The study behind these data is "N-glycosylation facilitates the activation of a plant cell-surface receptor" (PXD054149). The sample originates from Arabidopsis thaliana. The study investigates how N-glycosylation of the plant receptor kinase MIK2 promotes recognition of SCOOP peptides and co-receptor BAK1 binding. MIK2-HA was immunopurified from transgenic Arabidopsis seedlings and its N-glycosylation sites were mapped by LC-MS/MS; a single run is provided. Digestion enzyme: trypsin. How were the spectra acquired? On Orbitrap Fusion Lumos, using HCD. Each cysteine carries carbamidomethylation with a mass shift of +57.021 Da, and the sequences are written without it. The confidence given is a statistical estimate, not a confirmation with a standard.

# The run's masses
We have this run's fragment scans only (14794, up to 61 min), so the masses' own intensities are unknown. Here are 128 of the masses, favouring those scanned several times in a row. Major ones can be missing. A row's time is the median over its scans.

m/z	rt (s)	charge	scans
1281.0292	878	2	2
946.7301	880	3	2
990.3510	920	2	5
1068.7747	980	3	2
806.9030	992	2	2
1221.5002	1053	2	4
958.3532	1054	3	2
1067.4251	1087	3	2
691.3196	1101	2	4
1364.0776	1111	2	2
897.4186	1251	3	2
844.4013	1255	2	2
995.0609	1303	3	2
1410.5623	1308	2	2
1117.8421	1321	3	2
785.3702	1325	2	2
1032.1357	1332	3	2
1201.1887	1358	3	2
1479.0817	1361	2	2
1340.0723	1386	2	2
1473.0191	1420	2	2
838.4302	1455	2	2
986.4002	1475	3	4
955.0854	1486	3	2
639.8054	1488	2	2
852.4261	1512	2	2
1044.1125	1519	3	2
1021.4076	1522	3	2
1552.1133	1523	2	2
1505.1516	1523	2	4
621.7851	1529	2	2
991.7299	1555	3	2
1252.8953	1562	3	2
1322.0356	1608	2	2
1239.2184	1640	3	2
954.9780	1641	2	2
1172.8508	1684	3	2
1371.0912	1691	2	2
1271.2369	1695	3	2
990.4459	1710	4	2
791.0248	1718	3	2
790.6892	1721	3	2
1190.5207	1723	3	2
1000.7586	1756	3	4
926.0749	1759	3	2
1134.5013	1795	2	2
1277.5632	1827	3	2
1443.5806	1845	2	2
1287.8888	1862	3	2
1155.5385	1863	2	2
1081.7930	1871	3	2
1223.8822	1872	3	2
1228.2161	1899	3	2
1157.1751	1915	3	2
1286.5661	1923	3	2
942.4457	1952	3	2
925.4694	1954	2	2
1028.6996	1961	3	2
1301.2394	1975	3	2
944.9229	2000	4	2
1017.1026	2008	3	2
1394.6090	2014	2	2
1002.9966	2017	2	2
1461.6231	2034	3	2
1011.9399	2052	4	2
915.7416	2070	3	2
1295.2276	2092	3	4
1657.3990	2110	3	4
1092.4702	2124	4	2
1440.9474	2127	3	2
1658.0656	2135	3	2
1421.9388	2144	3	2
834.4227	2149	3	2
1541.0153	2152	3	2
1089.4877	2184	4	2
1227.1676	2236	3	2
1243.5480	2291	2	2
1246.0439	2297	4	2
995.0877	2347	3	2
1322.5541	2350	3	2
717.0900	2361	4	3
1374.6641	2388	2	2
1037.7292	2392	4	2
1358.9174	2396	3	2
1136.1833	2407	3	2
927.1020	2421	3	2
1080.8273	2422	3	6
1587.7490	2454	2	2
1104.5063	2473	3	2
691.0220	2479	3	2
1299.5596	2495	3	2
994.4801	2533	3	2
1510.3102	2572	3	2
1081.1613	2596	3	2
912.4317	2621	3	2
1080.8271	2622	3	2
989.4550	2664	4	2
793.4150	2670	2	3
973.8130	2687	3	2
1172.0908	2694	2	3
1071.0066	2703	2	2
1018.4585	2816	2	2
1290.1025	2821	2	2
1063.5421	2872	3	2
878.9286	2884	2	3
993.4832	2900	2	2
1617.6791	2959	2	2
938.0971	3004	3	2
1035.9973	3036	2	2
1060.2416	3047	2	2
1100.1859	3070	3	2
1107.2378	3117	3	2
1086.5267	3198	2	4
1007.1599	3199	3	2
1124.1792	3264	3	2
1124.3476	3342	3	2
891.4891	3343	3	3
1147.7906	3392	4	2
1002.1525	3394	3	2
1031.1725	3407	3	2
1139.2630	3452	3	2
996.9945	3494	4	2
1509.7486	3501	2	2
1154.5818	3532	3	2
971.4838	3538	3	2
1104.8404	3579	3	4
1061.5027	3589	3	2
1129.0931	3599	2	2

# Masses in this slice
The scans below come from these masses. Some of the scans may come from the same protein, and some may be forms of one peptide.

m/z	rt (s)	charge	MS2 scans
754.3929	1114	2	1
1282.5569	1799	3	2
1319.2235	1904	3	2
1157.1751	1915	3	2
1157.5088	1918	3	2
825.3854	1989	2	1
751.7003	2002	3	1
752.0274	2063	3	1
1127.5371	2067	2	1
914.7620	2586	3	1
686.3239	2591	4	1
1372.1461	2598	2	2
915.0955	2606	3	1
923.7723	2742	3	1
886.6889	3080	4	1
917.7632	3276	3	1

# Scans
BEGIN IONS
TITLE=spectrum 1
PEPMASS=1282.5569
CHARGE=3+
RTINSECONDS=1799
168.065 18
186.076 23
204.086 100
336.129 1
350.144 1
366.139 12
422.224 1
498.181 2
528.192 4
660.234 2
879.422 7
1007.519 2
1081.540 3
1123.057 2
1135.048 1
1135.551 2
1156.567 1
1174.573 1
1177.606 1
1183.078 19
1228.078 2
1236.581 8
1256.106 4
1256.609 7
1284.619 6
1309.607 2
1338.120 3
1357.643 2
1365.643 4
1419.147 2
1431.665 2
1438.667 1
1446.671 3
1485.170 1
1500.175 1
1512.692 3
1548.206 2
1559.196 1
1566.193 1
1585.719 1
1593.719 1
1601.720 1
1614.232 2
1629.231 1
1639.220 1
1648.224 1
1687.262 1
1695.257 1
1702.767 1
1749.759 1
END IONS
Peak labels: -
Suggested sequence: unidentified

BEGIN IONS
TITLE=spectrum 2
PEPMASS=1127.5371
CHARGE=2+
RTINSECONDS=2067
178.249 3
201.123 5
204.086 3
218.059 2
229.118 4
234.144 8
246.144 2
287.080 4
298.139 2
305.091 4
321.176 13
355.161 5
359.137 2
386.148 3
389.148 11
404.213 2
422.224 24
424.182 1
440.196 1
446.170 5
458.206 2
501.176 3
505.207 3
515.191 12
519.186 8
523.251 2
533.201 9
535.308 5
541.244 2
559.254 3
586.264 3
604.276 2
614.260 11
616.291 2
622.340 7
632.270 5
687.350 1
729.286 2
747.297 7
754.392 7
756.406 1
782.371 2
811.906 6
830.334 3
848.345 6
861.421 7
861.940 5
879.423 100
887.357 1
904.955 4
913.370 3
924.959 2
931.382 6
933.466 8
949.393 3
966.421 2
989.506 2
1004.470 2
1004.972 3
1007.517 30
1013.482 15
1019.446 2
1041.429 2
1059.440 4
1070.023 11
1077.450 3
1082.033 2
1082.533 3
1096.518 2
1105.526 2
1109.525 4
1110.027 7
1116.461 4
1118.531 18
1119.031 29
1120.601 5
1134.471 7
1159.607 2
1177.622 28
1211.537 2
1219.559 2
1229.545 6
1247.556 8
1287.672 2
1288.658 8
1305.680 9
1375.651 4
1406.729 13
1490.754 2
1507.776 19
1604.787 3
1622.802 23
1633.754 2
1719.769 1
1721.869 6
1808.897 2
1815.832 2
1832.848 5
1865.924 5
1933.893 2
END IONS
Peak labels: 234.144 -> y2 | 321.176 -> y3 | 422.224 -> y4 | 535.308 -> y5 | 622.340 -> y6 | 782.371 -> y7 | 879.423 -> y8 | 1007.517 -> y9 | 1120.601 -> y10 | 1177.622 -> y11 | 1305.680 -> y12 | 1406.729 -> y13 | 1507.776 -> y14 | 754.392 -> y14²⁺ | 1622.802 -> y15 | 811.906 -> y15²⁺ | 1721.869 -> y16 | 1808.897 -> y17 | 904.955 -> y17²⁺ | 1865.924 -> y18 | 933.466 -> y18²⁺ | 1013.482 -> y19²⁺ | 1070.023 -> y20²⁺ | 229.118 -> b2 | 389.148 -> b3 | 446.170 -> b4 | 533.201 -> b5 | 632.270 -> b6 | 747.297 -> b7 | 848.345 -> b8 | 949.393 -> b9 | 1077.450 -> b10 | 1134.471 -> b11 | 1247.556 -> b12 | 1375.651 -> b13 | 1719.769 -> b16 | 1832.848 -> b17 | 1933.893 -> b18 | 404.213 -> y4-H2O | 989.506 -> y9-H2O | 1159.607 -> y11-H2O | 1287.672 -> y12-H2O | 1288.658 -> y12-NH3 | 1490.754 -> y14-NH3 | 1604.787 -> y15-H2O | 924.959 -> y18-NH3²⁺ | 1004.470 -> y19-H2O²⁺ | 1004.972 -> y19-NH3²⁺ | 515.191 -> b5-H2O | 614.260 -> b6-H2O | 729.286 -> b7-H2O | 830.334 -> b8-H2O | 931.382 -> b9-H2O | 1059.440 -> b10-H2O | 1116.461 -> b11-H2O | 1229.545 -> b12-H2O | 1815.832 -> b17-NH3 | 201.123 -> a2 | 505.207 -> a5 | 604.276 -> a6 | 1219.559 -> a12 | 1118.531 -> prec-H2O²⁺ | 1119.031 -> prec-NH3²⁺ | 218.059 -> internal CG | 287.080 -> internal CGS-H2O | 305.091 -> internal CGS | 458.206 -> internal PCSI | 559.254 -> internal PCSIT
Suggested sequence: DLCGSVN[+0.9840]TTQGLKPCSITSSK
Match confidence: 99%

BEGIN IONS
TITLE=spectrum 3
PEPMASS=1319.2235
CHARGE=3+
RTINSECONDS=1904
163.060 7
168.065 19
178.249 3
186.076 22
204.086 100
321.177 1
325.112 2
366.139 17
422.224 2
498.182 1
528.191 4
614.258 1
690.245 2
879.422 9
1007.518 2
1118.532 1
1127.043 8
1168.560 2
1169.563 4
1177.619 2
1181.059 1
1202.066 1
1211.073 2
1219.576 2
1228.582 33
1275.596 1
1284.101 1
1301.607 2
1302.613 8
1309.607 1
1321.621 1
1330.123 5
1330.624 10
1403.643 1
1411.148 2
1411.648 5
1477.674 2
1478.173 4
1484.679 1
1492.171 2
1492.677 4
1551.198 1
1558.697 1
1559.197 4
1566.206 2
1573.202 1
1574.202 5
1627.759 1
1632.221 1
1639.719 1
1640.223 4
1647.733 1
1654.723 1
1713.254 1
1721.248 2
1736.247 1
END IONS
Peak labels: 321.177 -> y3 | 422.224 -> y4 | 879.422 -> y8 | 1007.518 -> y9 | 1177.619 -> y11 | 614.258 -> b6-H2O | 168.065 -> HexNAc-2H2O | 186.076 -> HexNAc-H2O | 204.086 -> HexNAc | 366.139 -> HexHexNAc | 528.191 -> Hex2HexNAc | 1127.043 -> Y0²⁺ | 1330.123 -> Y2²⁺ | 1411.148 -> Y3²⁺ | 1492.171 -> Y4²⁺ | 1573.202 -> Y5²⁺ | 1330.624 -> Y2²⁺ 13C | 1411.648 -> Y3²⁺ 13C | 1492.677 -> Y4²⁺ 13C
Suggested sequence: DLCGSVNTTQGLKPCSITSSK with an N-glycan of about 1703 Da, composition not settled
Match confidence: 90%

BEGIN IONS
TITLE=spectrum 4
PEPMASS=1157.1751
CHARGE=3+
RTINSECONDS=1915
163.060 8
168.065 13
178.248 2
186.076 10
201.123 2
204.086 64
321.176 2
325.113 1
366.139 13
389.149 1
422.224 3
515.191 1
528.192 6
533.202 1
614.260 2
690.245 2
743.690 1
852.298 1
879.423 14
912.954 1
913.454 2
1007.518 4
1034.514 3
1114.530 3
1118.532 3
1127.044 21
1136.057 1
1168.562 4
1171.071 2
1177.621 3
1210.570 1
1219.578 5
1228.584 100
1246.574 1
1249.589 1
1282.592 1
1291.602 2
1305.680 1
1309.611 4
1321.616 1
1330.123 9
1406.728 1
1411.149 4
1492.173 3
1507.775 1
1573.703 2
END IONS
Peak labels: 321.176 -> y3 | 422.224 -> y4 | 879.423 -> y8 | 1007.518 -> y9 | 1177.621 -> y11 | 1305.680 -> y12 | 1406.728 -> y13 | 1507.775 -> y14 | 389.149 -> b3 | 533.202 -> b5 | 1246.574 -> b12 | 515.191 -> b5-H2O | 614.260 -> b6-H2O | 201.123 -> a2 | 168.065 -> HexNAc-2H2O | 186.076 -> HexNAc-H2O | 204.086 -> HexNAc | 366.139 -> HexHexNAc | 528.192 -> Hex2HexNAc | 1127.044 -> Y0²⁺ | 1330.123 -> Y2²⁺ | 1411.149 -> Y3²⁺ | 1492.173 -> Y4²⁺
Suggested sequence: DLCGSVN[+1216.4229]TTQGLKPCSITSSK
Match confidence: 90%

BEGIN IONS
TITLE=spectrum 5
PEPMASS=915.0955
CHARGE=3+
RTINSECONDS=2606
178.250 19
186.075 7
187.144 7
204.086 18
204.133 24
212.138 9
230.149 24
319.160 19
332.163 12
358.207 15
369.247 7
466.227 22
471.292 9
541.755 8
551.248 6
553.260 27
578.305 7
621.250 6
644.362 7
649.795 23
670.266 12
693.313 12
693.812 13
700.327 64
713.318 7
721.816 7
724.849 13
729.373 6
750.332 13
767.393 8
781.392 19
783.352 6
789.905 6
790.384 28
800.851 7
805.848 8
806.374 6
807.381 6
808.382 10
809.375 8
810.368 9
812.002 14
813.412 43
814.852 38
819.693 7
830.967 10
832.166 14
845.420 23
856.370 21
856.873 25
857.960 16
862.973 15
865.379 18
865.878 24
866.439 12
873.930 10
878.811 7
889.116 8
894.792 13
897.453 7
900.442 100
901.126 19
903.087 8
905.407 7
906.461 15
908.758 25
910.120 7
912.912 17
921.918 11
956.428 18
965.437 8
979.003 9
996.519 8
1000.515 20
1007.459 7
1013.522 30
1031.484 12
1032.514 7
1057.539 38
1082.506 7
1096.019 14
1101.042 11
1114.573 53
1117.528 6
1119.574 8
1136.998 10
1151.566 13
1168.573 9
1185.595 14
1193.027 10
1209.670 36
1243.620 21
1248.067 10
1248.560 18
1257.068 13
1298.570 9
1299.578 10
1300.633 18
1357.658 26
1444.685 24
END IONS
Peak labels: 204.133 -> y2 | 319.160 -> y3 | 466.227 -> y4 | 553.260 -> y5 | 700.327 -> y6 | 813.412 -> y7 | 900.442 -> y8 | 1013.522 -> y9 | 1114.573 -> y10 | 1243.620 -> y11 | 1300.633 -> y12 | 1357.658 -> y13 | 1444.685 -> y14 | 1007.459 -> y19²⁺ | 1193.027 -> y22²⁺ | 1257.068 -> y23²⁺ | 230.149 -> b2 | 358.207 -> b3 | 471.292 -> b4 | 729.373 -> b6 | 866.439 -> b7 | 1082.506 -> b9 | 541.755 -> b9²⁺ | 1298.570 -> b11 | 649.795 -> b11²⁺ | 693.313 -> b12²⁺ | 721.816 -> b13²⁺ | 750.332 -> b14²⁺ | 814.852 -> b15²⁺ | 865.379 -> b16²⁺ | 921.918 -> b17²⁺ | 965.437 -> b18²⁺ | 1248.067 -> y23-H2O²⁺ | 1248.560 -> y23-NH3²⁺ | 212.138 -> b2-H2O | 713.318 -> b13-NH3²⁺ | 805.848 -> b15-H2O²⁺ | 856.370 -> b16-H2O²⁺ | 856.873 -> b16-NH3²⁺ | 912.912 -> b17-H2O²⁺ | 956.428 -> b18-H2O²⁺ | 908.758 -> prec-H2O³⁺ | 693.812 -> b12²⁺ 13C | 865.878 -> b16²⁺ 13C | 1299.578 -> b11 13C
Suggested sequence: TKQIEEHTDSESGGETLSIFSFDGK at M+1
Match confidence: 99%

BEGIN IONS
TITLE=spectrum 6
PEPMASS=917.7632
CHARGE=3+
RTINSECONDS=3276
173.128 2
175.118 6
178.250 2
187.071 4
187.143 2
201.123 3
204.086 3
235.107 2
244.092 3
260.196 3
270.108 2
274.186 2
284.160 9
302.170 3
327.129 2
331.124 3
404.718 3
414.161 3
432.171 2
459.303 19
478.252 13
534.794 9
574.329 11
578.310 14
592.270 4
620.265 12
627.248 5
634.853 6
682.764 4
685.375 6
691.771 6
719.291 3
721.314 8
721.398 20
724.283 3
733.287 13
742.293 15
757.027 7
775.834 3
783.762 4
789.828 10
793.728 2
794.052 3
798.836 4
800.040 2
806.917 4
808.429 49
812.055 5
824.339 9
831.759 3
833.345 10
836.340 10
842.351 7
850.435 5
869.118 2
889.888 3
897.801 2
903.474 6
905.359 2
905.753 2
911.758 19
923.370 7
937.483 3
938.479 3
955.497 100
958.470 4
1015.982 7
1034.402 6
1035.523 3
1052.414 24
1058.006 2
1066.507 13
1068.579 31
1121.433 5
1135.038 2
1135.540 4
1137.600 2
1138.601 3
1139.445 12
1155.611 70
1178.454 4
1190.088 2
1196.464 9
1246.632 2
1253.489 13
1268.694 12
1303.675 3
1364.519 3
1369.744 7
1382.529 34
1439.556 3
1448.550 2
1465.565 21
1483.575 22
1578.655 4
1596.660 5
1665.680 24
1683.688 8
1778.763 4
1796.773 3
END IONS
Peak labels: 175.118 -> y1 | 274.186 -> y2 | 459.303 -> y4 | 574.329 -> y5 | 721.398 -> y6 | 808.429 -> y7 | 404.718 -> y7²⁺ | 955.497 -> y8 | 478.252 -> y8²⁺ | 1068.579 -> y9 | 534.794 -> y9²⁺ | 1155.611 -> y10 | 578.310 -> y10²⁺ | 1268.694 -> y11 | 634.853 -> y11²⁺ | 1369.744 -> y12 | 685.375 -> y12²⁺ | 806.917 -> y15²⁺ | 850.435 -> y16²⁺ | 958.470 -> y18²⁺ | 1015.982 -> y19²⁺ | 1066.507 -> y20²⁺ | 1135.038 -> y21²⁺ | 800.040 -> y22³⁺ | 620.265 -> b5 | 721.314 -> b6 | 836.340 -> b7 | 923.370 -> b8 | 1052.414 -> b9 | 1139.445 -> b10 | 1196.464 -> b11 | 1253.489 -> b12 | 627.248 -> b12²⁺ | 1382.529 -> b13 | 691.771 -> b13²⁺ | 1483.575 -> b14 | 742.293 -> b14²⁺ | 1596.660 -> b15 | 798.836 -> b15²⁺ | 1683.688 -> b16 | 842.351 -> b16²⁺ | 1796.773 -> b17 | 937.483 -> y8-H2O | 938.479 -> y8-NH3 | 1137.600 -> y10-H2O | 905.359 -> b8-H2O | 1034.402 -> b9-H2O | 1121.433 -> b10-H2O | 1178.454 -> b11-H2O | 1364.519 -> b13-H2O | 682.764 -> b13-H2O²⁺ | 1465.565 -> b14-H2O | 733.287 -> b14-H2O²⁺ | 1578.655 -> b15-H2O | 789.828 -> b15-H2O²⁺ | 1665.680 -> b16-H2O | 833.345 -> b16-H2O²⁺ | 1778.763 -> b17-H2O | 889.888 -> b17-H2O²⁺ | 592.270 -> a5 | 911.758 -> prec-H2O³⁺ | 173.128 -> internal LS-CO | 187.071 -> internal GE | 201.123 -> internal LS | 235.107 -> internal FS | 244.092 -> internal GGE | 284.160 -> internal TLS-H2O | 302.170 -> internal TLS | 331.124 -> internal ESGG | 1135.540 -> y21²⁺ 13C | 1138.601 -> y10-H2O 13C
Suggested sequence: [-17.0265]-QIEEHTDSESGGETLSIFSFDGKVR
Match confidence: 99%

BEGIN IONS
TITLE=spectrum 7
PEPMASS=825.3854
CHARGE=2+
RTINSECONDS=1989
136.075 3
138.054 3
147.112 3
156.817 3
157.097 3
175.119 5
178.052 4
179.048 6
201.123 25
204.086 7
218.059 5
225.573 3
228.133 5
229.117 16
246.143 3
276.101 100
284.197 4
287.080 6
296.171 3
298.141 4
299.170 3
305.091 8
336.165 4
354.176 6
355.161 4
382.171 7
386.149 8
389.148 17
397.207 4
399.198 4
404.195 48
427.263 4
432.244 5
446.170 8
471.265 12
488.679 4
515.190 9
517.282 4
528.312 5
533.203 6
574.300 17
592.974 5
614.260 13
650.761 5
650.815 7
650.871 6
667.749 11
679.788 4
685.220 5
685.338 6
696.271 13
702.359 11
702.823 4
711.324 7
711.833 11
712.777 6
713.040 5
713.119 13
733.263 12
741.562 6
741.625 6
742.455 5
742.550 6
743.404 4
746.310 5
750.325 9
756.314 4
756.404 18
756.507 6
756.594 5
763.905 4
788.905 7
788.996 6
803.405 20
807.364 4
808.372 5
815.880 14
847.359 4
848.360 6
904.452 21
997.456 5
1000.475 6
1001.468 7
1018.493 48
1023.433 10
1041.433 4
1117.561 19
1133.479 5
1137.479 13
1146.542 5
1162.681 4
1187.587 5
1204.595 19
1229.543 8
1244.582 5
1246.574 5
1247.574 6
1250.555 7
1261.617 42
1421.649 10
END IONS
Compared with scan 2, this peptide measures about 604.30 Da lighter. Shared peaks include scan 2's b2, b3, b4 and b5. Shifted by that mass, divided by the ion's charge: that scan's y15 to 1018.493 (y9 here), y16 to 1117.561 (y10 here), y17 to 1204.595 (y11 here), y18 to 1261.617 (y12 here), y19²⁺ to 711.324 (y13²⁺ here).
Peak labels: 179.048 -> y1 | 276.101 -> y2 | 404.195 -> y3 | 517.282 -> y4 | 574.300 -> y5 | 702.359 -> y6 | 803.405 -> y7 | 904.452 -> y8 | 1018.493 -> y9 | 1117.561 -> y10 | 1204.595 -> y11 | 1261.617 -> y12 | 1421.649 -> y13 | 711.324 -> y13²⁺ | 229.117 -> b2 | 389.148 -> b3 | 446.170 -> b4 | 533.203 -> b5 | 746.310 -> b7 | 847.359 -> b8 | 1133.479 -> b11 | 1246.574 -> b12 | 685.338 -> y6-NH3 | 1001.468 -> y9-NH3 | 1244.582 -> y12-NH3 | 515.190 -> b5-H2O | 614.260 -> b6-H2O | 1229.543 -> b12-NH3 | 201.123 -> a2 | 218.059 -> internal CG | 287.080 -> internal CGS-H2O | 299.170 -> internal QGL | 305.091 -> internal CGS | 427.263 -> internal QGLK | 1247.574 -> b12 13C
Suggested sequence: DLCGSVNTTQGLKPC
Match confidence: 99%

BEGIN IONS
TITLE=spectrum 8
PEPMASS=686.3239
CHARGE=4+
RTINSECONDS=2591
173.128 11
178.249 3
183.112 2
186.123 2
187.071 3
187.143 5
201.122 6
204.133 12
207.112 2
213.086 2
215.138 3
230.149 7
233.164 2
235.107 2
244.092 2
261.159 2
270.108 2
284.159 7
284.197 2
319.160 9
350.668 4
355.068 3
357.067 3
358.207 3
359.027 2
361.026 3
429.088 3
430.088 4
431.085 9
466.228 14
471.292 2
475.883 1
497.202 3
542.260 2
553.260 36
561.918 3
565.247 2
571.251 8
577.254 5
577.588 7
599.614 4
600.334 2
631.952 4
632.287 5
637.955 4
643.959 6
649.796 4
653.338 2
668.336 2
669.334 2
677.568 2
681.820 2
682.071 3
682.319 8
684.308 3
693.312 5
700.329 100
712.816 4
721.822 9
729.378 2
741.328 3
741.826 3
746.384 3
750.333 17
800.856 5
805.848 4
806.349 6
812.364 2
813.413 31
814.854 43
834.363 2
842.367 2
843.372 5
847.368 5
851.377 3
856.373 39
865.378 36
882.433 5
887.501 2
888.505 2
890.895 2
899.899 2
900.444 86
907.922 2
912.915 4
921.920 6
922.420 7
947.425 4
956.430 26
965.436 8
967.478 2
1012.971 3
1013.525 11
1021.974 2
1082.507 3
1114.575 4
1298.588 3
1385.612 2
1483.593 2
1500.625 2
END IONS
Peak labels: 204.133 -> y2 | 319.160 -> y3 | 466.228 -> y4 | 553.260 -> y5 | 700.329 -> y6 | 350.668 -> y6²⁺ | 813.413 -> y7 | 900.444 -> y8 | 1013.525 -> y9 | 1114.575 -> y10 | 230.149 -> b2 | 358.207 -> b3 | 471.292 -> b4 | 600.334 -> b5 | 729.378 -> b6 | 967.478 -> b8 | 1082.507 -> b9 | 1298.588 -> b11 | 649.796 -> b11²⁺ | 1385.612 -> b12 | 693.312 -> b12²⁺ | 721.822 -> b13²⁺ | 750.333 -> b14²⁺ | 814.854 -> b15²⁺ | 865.378 -> b16²⁺ | 577.254 -> b16³⁺ | 921.920 -> b17²⁺ | 965.436 -> b18²⁺ | 643.959 -> b18³⁺ | 1021.974 -> b19²⁺ | 186.123 -> y2-H2O | 682.319 -> y6-H2O | 882.433 -> y8-H2O | 684.308 -> b12-H2O²⁺ | 712.816 -> b13-H2O²⁺ | 741.328 -> b14-H2O²⁺ | 741.826 -> b14-NH3²⁺ | 805.848 -> b15-H2O²⁺ | 856.373 -> b16-H2O²⁺ | 912.915 -> b17-H2O²⁺ | 956.430 -> b18-H2O²⁺ | 1012.971 -> b19-H2O²⁺ | 681.820 -> prec-H2O⁴⁺ | 682.071 -> prec-NH3⁴⁺ | 173.128 -> internal LS-CO | 183.112 -> internal LS-H2O | 187.071 -> internal GE | 187.143 -> internal TL-CO | 201.122 -> internal LS | 207.112 -> internal FS-CO | 215.138 -> internal TL | 233.164 -> internal IF-CO | 235.107 -> internal FS | 244.092 -> internal GGE | 261.159 -> internal IF | 497.202 -> internal FSFD | 577.588 -> b16³⁺ 13C | 806.349 -> b15-H2O²⁺ 13C | 922.420 -> b17²⁺ 13C
Suggested sequence: TKQIEEHTDSESGGETLSIFSFDGK
Match confidence: 99%

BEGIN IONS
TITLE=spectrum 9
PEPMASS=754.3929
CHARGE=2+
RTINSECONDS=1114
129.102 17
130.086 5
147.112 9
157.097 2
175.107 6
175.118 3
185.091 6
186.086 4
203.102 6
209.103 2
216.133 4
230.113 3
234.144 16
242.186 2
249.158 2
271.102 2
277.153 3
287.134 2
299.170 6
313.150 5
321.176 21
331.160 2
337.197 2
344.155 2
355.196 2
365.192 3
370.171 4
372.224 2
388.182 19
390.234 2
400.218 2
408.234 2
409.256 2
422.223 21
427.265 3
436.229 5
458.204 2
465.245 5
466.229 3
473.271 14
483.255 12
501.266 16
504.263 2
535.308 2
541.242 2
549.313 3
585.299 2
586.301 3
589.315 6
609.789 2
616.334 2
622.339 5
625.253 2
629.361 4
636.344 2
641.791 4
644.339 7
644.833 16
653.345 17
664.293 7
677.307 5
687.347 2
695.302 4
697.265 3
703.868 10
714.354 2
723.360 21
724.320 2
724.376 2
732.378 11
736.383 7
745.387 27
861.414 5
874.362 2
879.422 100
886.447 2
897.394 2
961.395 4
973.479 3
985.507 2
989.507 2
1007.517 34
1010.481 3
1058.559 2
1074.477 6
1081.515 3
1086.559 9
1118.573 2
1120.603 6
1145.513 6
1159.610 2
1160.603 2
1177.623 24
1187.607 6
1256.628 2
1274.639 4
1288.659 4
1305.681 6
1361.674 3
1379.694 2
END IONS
Against scan 2, the neutral mass is about 746.29 Da lighter. Shared peaks include scan 2's y4, y5, y6, y8, y9, y10, y11 and y12. Shifted by that mass: that scan's b9 to 203.102 (b2 here), b10 to 331.160 (b3 here), b11 to 388.182 (b4 here), b12 to 501.266 (b5 here), b13 to 629.361 (b6 here).
Peak labels: 147.112 -> y1 | 234.144 -> y2 | 321.176 -> y3 | 422.223 -> y4 | 535.308 -> y5 | 622.339 -> y6 | 879.422 -> y8 | 1007.517 -> y9 | 504.263 -> y9²⁺ | 1120.603 -> y10 | 1177.623 -> y11 | 589.315 -> y11²⁺ | 1305.681 -> y12 | 653.345 -> y12²⁺ | 703.868 -> y13²⁺ | 203.102 -> b2 | 331.160 -> b3 | 388.182 -> b4 | 501.266 -> b5 | 629.361 -> b6 | 886.447 -> b8 | 973.479 -> b9 | 1086.559 -> b10 | 1187.607 -> b11 | 1274.639 -> b12 | 1361.674 -> b13 | 129.102 -> y1-H2O | 130.086 -> y1-NH3 | 216.133 -> y2-H2O | 861.414 -> y8-H2O | 989.507 -> y9-H2O | 1159.610 -> y11-H2O | 1160.603 -> y11-NH3 | 1288.659 -> y12-NH3 | 644.339 -> y12-H2O²⁺ | 644.833 -> y12-NH3²⁺ | 185.091 -> b2-H2O | 313.150 -> b3-H2O | 370.171 -> b4-H2O | 483.255 -> b5-H2O | 355.196 -> b7-NH3²⁺ | 585.299 -> b11-H2O²⁺ | 1256.628 -> b12-H2O | 175.107 -> a2 | 473.271 -> a5 | 1058.559 -> a10 | 745.387 -> prec-H2O²⁺ | 186.086 -> internal QG | 230.113 -> internal TQ | 242.186 -> internal LK | 287.134 -> internal TQG | 299.170 -> internal QGL | 400.218 -> internal TQGL | 427.265 -> internal QGLK | 458.204 -> internal PCSI
Suggested sequence: TTQGLKPCSITSSK
Match confidence: 99%

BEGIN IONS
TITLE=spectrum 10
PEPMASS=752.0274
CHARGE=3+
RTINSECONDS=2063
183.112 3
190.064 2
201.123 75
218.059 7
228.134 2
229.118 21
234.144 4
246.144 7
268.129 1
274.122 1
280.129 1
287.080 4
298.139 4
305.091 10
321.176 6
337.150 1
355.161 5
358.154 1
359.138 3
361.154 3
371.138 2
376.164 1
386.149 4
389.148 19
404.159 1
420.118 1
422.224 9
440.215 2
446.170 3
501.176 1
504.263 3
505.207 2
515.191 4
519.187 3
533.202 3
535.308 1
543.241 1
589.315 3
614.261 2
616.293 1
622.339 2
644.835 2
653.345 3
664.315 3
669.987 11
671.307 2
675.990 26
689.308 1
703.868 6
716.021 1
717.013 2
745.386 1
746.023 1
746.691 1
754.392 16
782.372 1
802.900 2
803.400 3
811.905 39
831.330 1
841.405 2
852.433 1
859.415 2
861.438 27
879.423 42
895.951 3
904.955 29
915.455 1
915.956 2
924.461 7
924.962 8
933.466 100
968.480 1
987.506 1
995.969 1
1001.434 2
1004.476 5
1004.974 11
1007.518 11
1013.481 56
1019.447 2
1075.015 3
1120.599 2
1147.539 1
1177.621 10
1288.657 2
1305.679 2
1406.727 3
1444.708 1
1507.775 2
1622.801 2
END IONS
The same neutral mass as scan 2, in a different charge state and at about the same time. The peaks in common include scan 2's y13, y14, y14²⁺, y15, y15²⁺, y17²⁺, y18²⁺ and y19²⁺.
Peak labels: 234.144 -> y2 | 321.176 -> y3 | 422.224 -> y4 | 535.308 -> y5 | 622.339 -> y6 | 782.372 -> y7 | 879.423 -> y8 | 440.215 -> y8²⁺ | 1007.518 -> y9 | 504.263 -> y9²⁺ | 1120.599 -> y10 | 1177.621 -> y11 | 589.315 -> y11²⁺ | 1305.679 -> y12 | 653.345 -> y12²⁺ | 1406.727 -> y13 | 703.868 -> y13²⁺ | 1507.775 -> y14 | 754.392 -> y14²⁺ | 1622.801 -> y15 | 811.905 -> y15²⁺ | 861.438 -> y16²⁺ | 904.955 -> y17²⁺ | 933.466 -> y18²⁺ | 1013.481 -> y19²⁺ | 675.990 -> y19³⁺ | 229.118 -> b2 | 389.148 -> b3 | 446.170 -> b4 | 533.202 -> b5 | 1288.657 -> y12-NH3 | 644.835 -> y12-NH3²⁺ | 745.386 -> y14-H2O²⁺ | 802.900 -> y15-H2O²⁺ | 803.400 -> y15-NH3²⁺ | 852.433 -> y16-H2O²⁺ | 895.951 -> y17-H2O²⁺ | 924.461 -> y18-H2O²⁺ | 1004.476 -> y19-H2O²⁺ | 1004.974 -> y19-NH3²⁺ | 371.138 -> b3-H2O | 515.191 -> b5-H2O | 614.261 -> b6-H2O | 201.123 -> a2 | 361.154 -> a3 | 505.207 -> a5 | 746.023 -> prec-H2O³⁺ | 190.064 -> internal CG-CO | 218.059 -> internal CG | 274.122 -> internal LC | 287.080 -> internal CGS-H2O | 305.091 -> internal CGS | 404.159 -> internal CGSV | 924.962 -> y18-H2O²⁺ 13C
Suggested sequence: DLCGSVN[+0.9840]TTQGLKPCSITSSK
Match confidence: 99%

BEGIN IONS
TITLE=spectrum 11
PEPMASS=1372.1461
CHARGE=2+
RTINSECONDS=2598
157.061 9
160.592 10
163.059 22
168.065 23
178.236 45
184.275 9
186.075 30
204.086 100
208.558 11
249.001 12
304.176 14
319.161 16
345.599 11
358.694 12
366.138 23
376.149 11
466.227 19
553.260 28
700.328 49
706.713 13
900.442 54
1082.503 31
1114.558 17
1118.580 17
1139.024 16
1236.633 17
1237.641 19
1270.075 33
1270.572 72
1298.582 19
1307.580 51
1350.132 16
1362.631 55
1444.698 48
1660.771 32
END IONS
Peak labels: 319.161 -> y3 | 466.227 -> y4 | 553.260 -> y5 | 700.328 -> y6 | 900.442 -> y8 | 1114.558 -> y10 | 1444.698 -> y14 | 1660.771 -> y16 | 1082.503 -> b9 | 1298.582 -> b11 | 1139.024 -> b21²⁺ | 1270.075 -> b23²⁺ | 1362.631 -> prec-H2O²⁺ | 1270.572 -> b23²⁺ 13C
Suggested sequence: TKQIEEHTDSESGGETLSIFSFDGK at M+1
Match confidence: 90%

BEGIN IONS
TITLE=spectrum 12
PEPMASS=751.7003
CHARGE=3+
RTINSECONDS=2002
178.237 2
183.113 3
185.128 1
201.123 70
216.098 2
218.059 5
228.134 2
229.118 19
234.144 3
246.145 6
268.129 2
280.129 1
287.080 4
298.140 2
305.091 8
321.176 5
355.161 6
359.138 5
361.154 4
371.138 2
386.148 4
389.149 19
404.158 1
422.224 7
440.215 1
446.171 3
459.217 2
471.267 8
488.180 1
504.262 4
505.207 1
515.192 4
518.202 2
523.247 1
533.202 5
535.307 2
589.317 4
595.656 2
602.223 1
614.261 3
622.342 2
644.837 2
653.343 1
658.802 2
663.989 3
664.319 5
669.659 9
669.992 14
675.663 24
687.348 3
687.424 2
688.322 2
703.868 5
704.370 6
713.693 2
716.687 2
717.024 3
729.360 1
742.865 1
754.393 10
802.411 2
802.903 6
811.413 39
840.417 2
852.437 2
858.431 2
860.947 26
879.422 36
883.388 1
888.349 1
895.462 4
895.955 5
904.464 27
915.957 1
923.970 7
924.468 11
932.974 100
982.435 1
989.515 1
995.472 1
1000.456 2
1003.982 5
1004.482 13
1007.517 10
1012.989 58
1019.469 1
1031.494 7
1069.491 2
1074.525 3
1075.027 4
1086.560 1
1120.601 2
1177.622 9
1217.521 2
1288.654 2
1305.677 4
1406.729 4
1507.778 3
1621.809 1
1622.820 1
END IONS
Against scan 2, the neutral mass is about 0.98 Da lighter. The peaks in common include that scan's y8, y9, y10, y11, y12, y13, y14 and y14²⁺. Moved by the same mass, divided by the ion's charge: that scan's y15 to 1621.809, y15²⁺ to 811.413, y17²⁺ to 904.464, y18²⁺ to 932.974, y19²⁺ to 1012.989.
Peak labels: 234.144 -> y2 | 321.176 -> y3 | 422.224 -> y4 | 535.307 -> y5 | 622.342 -> y6 | 879.422 -> y8 | 440.215 -> y8²⁺ | 1007.517 -> y9 | 504.262 -> y9²⁺ | 1120.601 -> y10 | 1177.622 -> y11 | 589.317 -> y11²⁺ | 1305.677 -> y12 | 653.343 -> y12²⁺ | 1406.729 -> y13 | 703.868 -> y13²⁺ | 1507.778 -> y14 | 754.393 -> y14²⁺ | 1621.809 -> y15 | 811.413 -> y15²⁺ | 860.947 -> y16²⁺ | 904.464 -> y17²⁺ | 932.974 -> y18²⁺ | 1012.989 -> y19²⁺ | 675.663 -> y19³⁺ | 229.118 -> b2 | 389.149 -> b3 | 446.171 -> b4 | 533.202 -> b5 | 989.515 -> y9-H2O | 1288.654 -> y12-NH3 | 644.837 -> y12-NH3²⁺ | 802.411 -> y15-H2O²⁺ | 802.903 -> y15-NH3²⁺ | 852.437 -> y16-NH3²⁺ | 895.462 -> y17-H2O²⁺ | 895.955 -> y17-NH3²⁺ | 923.970 -> y18-H2O²⁺ | 924.468 -> y18-NH3²⁺ | 1003.982 -> y19-H2O²⁺ | 1004.482 -> y19-NH3²⁺ | 371.138 -> b3-H2O | 515.192 -> b5-H2O | 614.261 -> b6-H2O | 201.123 -> a2 | 361.154 -> a3 | 505.207 -> a5 | 216.098 -> internal NT | 218.059 -> internal CG | 287.080 -> internal CGS-H2O | 305.091 -> internal CGS | 404.158 -> internal CGSV | 704.370 -> y13²⁺ 13C | 1622.820 -> y15 13C
Suggested sequence: DLCGSVNTTQGLKPCSITSSK
Match confidence: 99%

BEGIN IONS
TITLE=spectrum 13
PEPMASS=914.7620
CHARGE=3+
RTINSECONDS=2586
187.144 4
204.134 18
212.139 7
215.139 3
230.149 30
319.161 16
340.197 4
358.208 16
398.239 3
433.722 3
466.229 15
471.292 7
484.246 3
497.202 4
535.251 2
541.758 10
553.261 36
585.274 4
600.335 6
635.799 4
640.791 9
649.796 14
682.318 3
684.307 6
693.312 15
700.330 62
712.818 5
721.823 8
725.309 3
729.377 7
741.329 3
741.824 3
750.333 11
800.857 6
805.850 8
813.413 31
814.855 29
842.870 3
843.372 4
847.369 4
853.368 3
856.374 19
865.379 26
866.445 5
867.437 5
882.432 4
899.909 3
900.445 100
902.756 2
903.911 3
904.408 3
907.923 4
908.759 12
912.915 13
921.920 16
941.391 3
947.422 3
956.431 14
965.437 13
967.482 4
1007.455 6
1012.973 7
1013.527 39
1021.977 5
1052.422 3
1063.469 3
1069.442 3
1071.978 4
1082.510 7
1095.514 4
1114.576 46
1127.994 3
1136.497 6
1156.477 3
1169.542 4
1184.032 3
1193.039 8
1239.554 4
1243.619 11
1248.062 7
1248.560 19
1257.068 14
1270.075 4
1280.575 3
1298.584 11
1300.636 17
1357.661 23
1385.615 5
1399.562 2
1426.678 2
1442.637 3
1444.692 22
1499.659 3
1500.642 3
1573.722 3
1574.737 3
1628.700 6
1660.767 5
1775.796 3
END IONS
Same neutral mass as scan 8, at another charge and at about the same time. Shared peaks include that scan's y3, y4, y5, y6, y7, y8, y9 and y10.
Peak labels: 204.134 -> y2 | 319.161 -> y3 | 466.229 -> y4 | 553.261 -> y5 | 700.330 -> y6 | 813.413 -> y7 | 900.445 -> y8 | 1013.527 -> y9 | 1114.576 -> y10 | 1243.619 -> y11 | 1300.636 -> y12 | 1357.661 -> y13 | 1444.692 -> y14 | 1660.767 -> y16 | 1775.796 -> y17 | 1007.455 -> y19²⁺ | 1071.978 -> y20²⁺ | 1136.497 -> y21²⁺ | 1193.039 -> y22²⁺ | 1257.068 -> y23²⁺ | 230.149 -> b2 | 358.208 -> b3 | 471.292 -> b4 | 600.335 -> b5 | 729.377 -> b6 | 433.722 -> b7²⁺ | 967.482 -> b8 | 484.246 -> b8²⁺ | 1082.510 -> b9 | 541.758 -> b9²⁺ | 1169.542 -> b10 | 585.274 -> b10²⁺ | 1298.584 -> b11 | 649.796 -> b11²⁺ | 1385.615 -> b12 | 693.312 -> b12²⁺ | 1442.637 -> b13 | 721.823 -> b13²⁺ | 1499.659 -> b14 | 750.333 -> b14²⁺ | 1628.700 -> b15 | 814.855 -> b15²⁺ | 865.379 -> b16²⁺ | 921.920 -> b17²⁺ | 965.437 -> b18²⁺ | 1021.977 -> b19²⁺ | 1095.514 -> b20²⁺ | 1270.075 -> b23²⁺ | 535.251 -> y5-H2O | 682.318 -> y6-H2O | 882.432 -> y8-H2O | 1426.678 -> y14-H2O | 1063.469 -> y20-NH3²⁺ | 1184.032 -> y22-H2O²⁺ | 1248.062 -> y23-H2O²⁺ | 1248.560 -> y23-NH3²⁺ | 212.139 -> b2-H2O | 340.197 -> b3-H2O | 1280.575 -> b11-H2O | 640.791 -> b11-H2O²⁺ | 684.307 -> b12-H2O²⁺ | 712.818 -> b13-H2O²⁺ | 741.329 -> b14-H2O²⁺ | 741.824 -> b14-NH3²⁺ | 805.850 -> b15-H2O²⁺ | 856.374 -> b16-H2O²⁺ | 912.915 -> b17-H2O²⁺ | 956.431 -> b18-H2O²⁺ | 1012.973 -> b19-H2O²⁺ | 908.759 -> prec-H2O³⁺ | 187.144 -> internal TL-CO | 215.139 -> internal TL | 497.202 -> internal FSFD
Suggested sequence: TKQIEEHTDSESGGETLSIFSFDGK
Match confidence: 99%

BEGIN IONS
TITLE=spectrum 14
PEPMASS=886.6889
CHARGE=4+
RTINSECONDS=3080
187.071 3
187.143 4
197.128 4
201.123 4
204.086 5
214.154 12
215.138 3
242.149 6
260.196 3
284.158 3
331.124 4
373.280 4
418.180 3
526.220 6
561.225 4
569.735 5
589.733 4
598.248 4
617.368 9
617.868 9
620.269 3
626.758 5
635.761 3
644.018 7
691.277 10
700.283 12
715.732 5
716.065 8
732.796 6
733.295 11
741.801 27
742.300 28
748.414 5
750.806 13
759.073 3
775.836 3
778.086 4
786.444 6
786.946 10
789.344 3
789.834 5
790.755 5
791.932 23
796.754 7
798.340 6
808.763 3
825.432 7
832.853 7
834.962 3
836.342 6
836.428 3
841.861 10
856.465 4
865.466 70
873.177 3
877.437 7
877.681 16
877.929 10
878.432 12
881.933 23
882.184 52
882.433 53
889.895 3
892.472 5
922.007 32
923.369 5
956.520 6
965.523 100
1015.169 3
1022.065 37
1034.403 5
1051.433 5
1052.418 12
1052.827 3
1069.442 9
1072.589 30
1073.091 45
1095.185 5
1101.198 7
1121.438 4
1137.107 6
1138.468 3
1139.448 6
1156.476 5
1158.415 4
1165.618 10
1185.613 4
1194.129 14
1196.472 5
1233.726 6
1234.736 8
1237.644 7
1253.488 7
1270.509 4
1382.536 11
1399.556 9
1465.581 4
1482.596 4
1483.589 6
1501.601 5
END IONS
Peak labels: 260.196 -> y2 | 373.280 -> y3 | 187.143 -> y3²⁺ | 1233.726 -> y10 | 617.368 -> y10²⁺ | 748.414 -> y12²⁺ | 791.932 -> y13²⁺ | 865.466 -> y14²⁺ | 922.007 -> y15²⁺ | 965.523 -> y16²⁺ | 644.018 -> y16³⁺ | 1022.065 -> y17²⁺ | 1072.589 -> y18²⁺ | 1137.107 -> y19²⁺ | 1165.618 -> y20²⁺ | 1194.129 -> y21²⁺ | 1237.644 -> y22²⁺ | 825.432 -> y22³⁺ | 1015.169 -> y27³⁺ | 1101.198 -> y29³⁺ | 242.149 -> b2 | 1069.442 -> b9 | 1156.476 -> b10 | 1270.509 -> b12 | 635.761 -> b12²⁺ | 1399.556 -> b13 | 700.283 -> b13²⁺ | 750.806 -> b14²⁺ | 1095.185 -> b29³⁺ | 856.465 -> y14-H2O²⁺ | 956.520 -> y16-H2O²⁺ | 1185.613 -> y21-NH3²⁺ | 620.269 -> b5-NH3 | 836.342 -> b7-NH3 | 418.180 -> b7-H2O²⁺ | 923.369 -> b8-NH3 | 1051.433 -> b9-H2O | 1052.418 -> b9-NH3 | 526.220 -> b9-H2O²⁺ | 1138.468 -> b10-H2O | 1139.448 -> b10-NH3 | 569.735 -> b10-H2O²⁺ | 1196.472 -> b11-NH3 | 598.248 -> b11-H2O²⁺ | 1253.488 -> b12-NH3 | 626.758 -> b12-H2O²⁺ | 1382.536 -> b13-NH3 | 691.277 -> b13-H2O²⁺ | 1482.596 -> b14-H2O | 1483.589 -> b14-NH3 | 741.801 -> b14-H2O²⁺ | 742.300 -> b14-NH3²⁺ | 798.340 -> b15-H2O²⁺ | 841.861 -> b16-H2O²⁺ | 214.154 -> a2 | 881.933 -> prec-H2O⁴⁺ | 882.184 -> prec-NH3⁴⁺ | 187.071 -> internal GE | 197.128 -> internal TL-H2O | 201.123 -> internal LS | 215.138 -> internal TL | 331.124 -> internal ESGG | 617.868 -> y10²⁺ 13C | 882.433 -> prec-NH3⁴⁺ 13C | 1073.091 -> y18²⁺ 13C | 1234.736 -> y10 13C
Suggested sequence: QIEEHTDSESGGETLSIFSFDGKVRYQEIIK at M+1
Match confidence: 99%

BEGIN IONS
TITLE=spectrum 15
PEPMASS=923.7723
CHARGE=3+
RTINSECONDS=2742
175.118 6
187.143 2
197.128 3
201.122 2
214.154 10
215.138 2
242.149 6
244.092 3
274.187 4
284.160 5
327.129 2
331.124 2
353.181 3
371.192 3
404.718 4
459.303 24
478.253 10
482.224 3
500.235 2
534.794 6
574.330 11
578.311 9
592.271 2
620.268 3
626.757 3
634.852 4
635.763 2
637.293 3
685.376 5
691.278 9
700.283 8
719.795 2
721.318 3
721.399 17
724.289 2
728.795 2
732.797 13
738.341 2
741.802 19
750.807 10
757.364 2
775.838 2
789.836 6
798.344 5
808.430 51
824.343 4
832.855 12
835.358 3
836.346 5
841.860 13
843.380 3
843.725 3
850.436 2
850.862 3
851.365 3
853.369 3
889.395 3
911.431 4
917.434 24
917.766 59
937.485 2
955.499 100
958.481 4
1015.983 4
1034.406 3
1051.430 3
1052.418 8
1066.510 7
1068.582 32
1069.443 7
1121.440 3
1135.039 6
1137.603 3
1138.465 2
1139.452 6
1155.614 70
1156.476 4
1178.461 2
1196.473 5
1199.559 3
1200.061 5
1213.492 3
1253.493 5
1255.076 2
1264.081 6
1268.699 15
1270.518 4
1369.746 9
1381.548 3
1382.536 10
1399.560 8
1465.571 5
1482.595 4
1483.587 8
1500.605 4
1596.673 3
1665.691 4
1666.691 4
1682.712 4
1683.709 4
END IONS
Peak labels: 175.118 -> y1 | 274.187 -> y2 | 459.303 -> y4 | 574.330 -> y5 | 721.399 -> y6 | 808.430 -> y7 | 404.718 -> y7²⁺ | 955.499 -> y8 | 478.253 -> y8²⁺ | 1068.582 -> y9 | 534.794 -> y9²⁺ | 1155.614 -> y10 | 578.311 -> y10²⁺ | 1268.699 -> y11 | 634.852 -> y11²⁺ | 1369.746 -> y12 | 685.376 -> y12²⁺ | 850.436 -> y16²⁺ | 958.481 -> y18²⁺ | 1015.983 -> y19²⁺ | 1066.510 -> y20²⁺ | 1135.039 -> y21²⁺ | 1199.559 -> y22²⁺ | 1264.081 -> y23²⁺ | 242.149 -> b2 | 371.192 -> b3 | 500.235 -> b4 | 637.293 -> b5 | 738.341 -> b6 | 853.369 -> b7 | 1069.443 -> b9 | 1156.476 -> b10 | 1213.492 -> b11 | 1270.518 -> b12 | 635.763 -> b12²⁺ | 1399.560 -> b13 | 700.283 -> b13²⁺ | 1500.605 -> b14 | 750.807 -> b14²⁺ | 850.862 -> b16²⁺ | 937.485 -> y8-H2O | 1137.603 -> y10-H2O | 1255.076 -> y23-H2O²⁺ | 353.181 -> b3-H2O | 482.224 -> b4-H2O | 620.268 -> b5-NH3 | 721.318 -> b6-NH3 | 835.358 -> b7-H2O | 836.346 -> b7-NH3 | 1051.430 -> b9-H2O | 1052.418 -> b9-NH3 | 1138.465 -> b10-H2O | 1139.452 -> b10-NH3 | 1196.473 -> b11-NH3 | 1253.493 -> b12-NH3 | 626.757 -> b12-H2O²⁺ | 1381.548 -> b13-H2O | 1382.536 -> b13-NH3 | 691.278 -> b13-H2O²⁺ | 1482.595 -> b14-H2O | 1483.587 -> b14-NH3 | 741.802 -> b14-H2O²⁺ | 1596.673 -> b15-NH3 | 798.344 -> b15-H2O²⁺ | 1682.712 -> b16-H2O | 1683.709 -> b16-NH3 | 841.860 -> b16-H2O²⁺ | 214.154 -> a2 | 917.434 -> prec-H2O³⁺ | 917.766 -> prec-NH3³⁺ | 187.143 -> internal TL-CO | 197.128 -> internal TL-H2O | 201.122 -> internal LS | 215.138 -> internal TL | 244.092 -> internal GGE | 331.124 -> internal ESGG | 851.365 -> b16²⁺ 13C | 1200.061 -> y22²⁺ 13C
Suggested sequence: QIEEHTDSESGGETLSIFSFDGKVR at M+1
Match confidence: 99%

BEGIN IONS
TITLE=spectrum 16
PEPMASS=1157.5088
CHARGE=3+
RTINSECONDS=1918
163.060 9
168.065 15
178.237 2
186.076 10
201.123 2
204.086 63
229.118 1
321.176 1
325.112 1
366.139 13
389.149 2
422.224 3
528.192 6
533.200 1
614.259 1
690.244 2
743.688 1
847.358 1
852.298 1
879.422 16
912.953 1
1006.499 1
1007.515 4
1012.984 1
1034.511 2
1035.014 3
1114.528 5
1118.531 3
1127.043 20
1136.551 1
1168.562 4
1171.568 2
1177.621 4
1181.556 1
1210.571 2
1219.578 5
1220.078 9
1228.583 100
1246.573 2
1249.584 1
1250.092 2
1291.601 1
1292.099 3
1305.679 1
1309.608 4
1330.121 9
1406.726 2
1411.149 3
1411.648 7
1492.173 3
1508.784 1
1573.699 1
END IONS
Peak labels: 321.176 -> y3 | 422.224 -> y4 | 879.422 -> y8 | 1007.515 -> y9 | 1177.621 -> y11 | 1305.679 -> y12 | 1406.726 -> y13 | 1012.984 -> y19²⁺ | 229.118 -> b2 | 389.149 -> b3 | 533.200 -> b5 | 847.358 -> b8 | 1246.573 -> b12 | 614.259 -> b6-H2O | 201.123 -> a2 | 168.065 -> HexNAc-2H2O | 186.076 -> HexNAc-H2O | 204.086 -> HexNAc | 366.139 -> HexHexNAc | 528.192 -> Hex2HexNAc | 1127.043 -> Y0²⁺ | 1330.121 -> Y2²⁺ | 1411.149 -> Y3²⁺ | 1492.173 -> Y4²⁺ | 1411.648 -> Y3²⁺ 13C
Suggested sequence: DLCGSVN[+1216.4229]TTQGLKPCSITSSK at M+1
Match confidence: 90%

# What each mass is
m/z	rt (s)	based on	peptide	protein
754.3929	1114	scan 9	TTQGLKPCSITSSK	MIK2
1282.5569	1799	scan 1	not assigned	-
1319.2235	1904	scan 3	DLCGSVNTTQGLKPCSITSSK plus an N-glycan near 1703 Da; its composition is open	MIK2
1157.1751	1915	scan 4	DLCGSVN[+1216.4229]TTQGLKPCSITSSK	MIK2
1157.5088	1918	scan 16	DLCGSVN[+1216.4229]TTQGLKPCSITSSK at M+1	MIK2
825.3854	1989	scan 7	DLCGSVNTTQGLKPC	MIK2
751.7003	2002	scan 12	DLCGSVNTTQGLKPCSITSSK	MIK2
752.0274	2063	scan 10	DLCGSVN[+0.9840]TTQGLKPCSITSSK	MIK2
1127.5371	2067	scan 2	DLCGSVN[+0.9840]TTQGLKPCSITSSK	MIK2
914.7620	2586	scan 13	TKQIEEHTDSESGGETLSIFSFDGK	MIK2
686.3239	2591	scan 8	TKQIEEHTDSESGGETLSIFSFDGK	MIK2
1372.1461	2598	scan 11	TKQIEEHTDSESGGETLSIFSFDGK at M+1	MIK2
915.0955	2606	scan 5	TKQIEEHTDSESGGETLSIFSFDGK at M+1	MIK2
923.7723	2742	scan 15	QIEEHTDSESGGETLSIFSFDGKVR at M+1	MIK2
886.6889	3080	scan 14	QIEEHTDSESGGETLSIFSFDGKVRYQEIIK at M+1	MIK2
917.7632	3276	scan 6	[-17.0265]-QIEEHTDSESGGETLSIFSFDGKVR	MIK2

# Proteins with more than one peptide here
- Scans 2, 3, 4, 5, 6, 7, 8, 9, 10, 11, 12, 13, 14, 15 and 16: 6 peptides of MDIS1-interacting receptor like kinase 2 (MIK2, Q8VZG8). These scans cover residues 681-701 and 738-770 of its 1045 residues.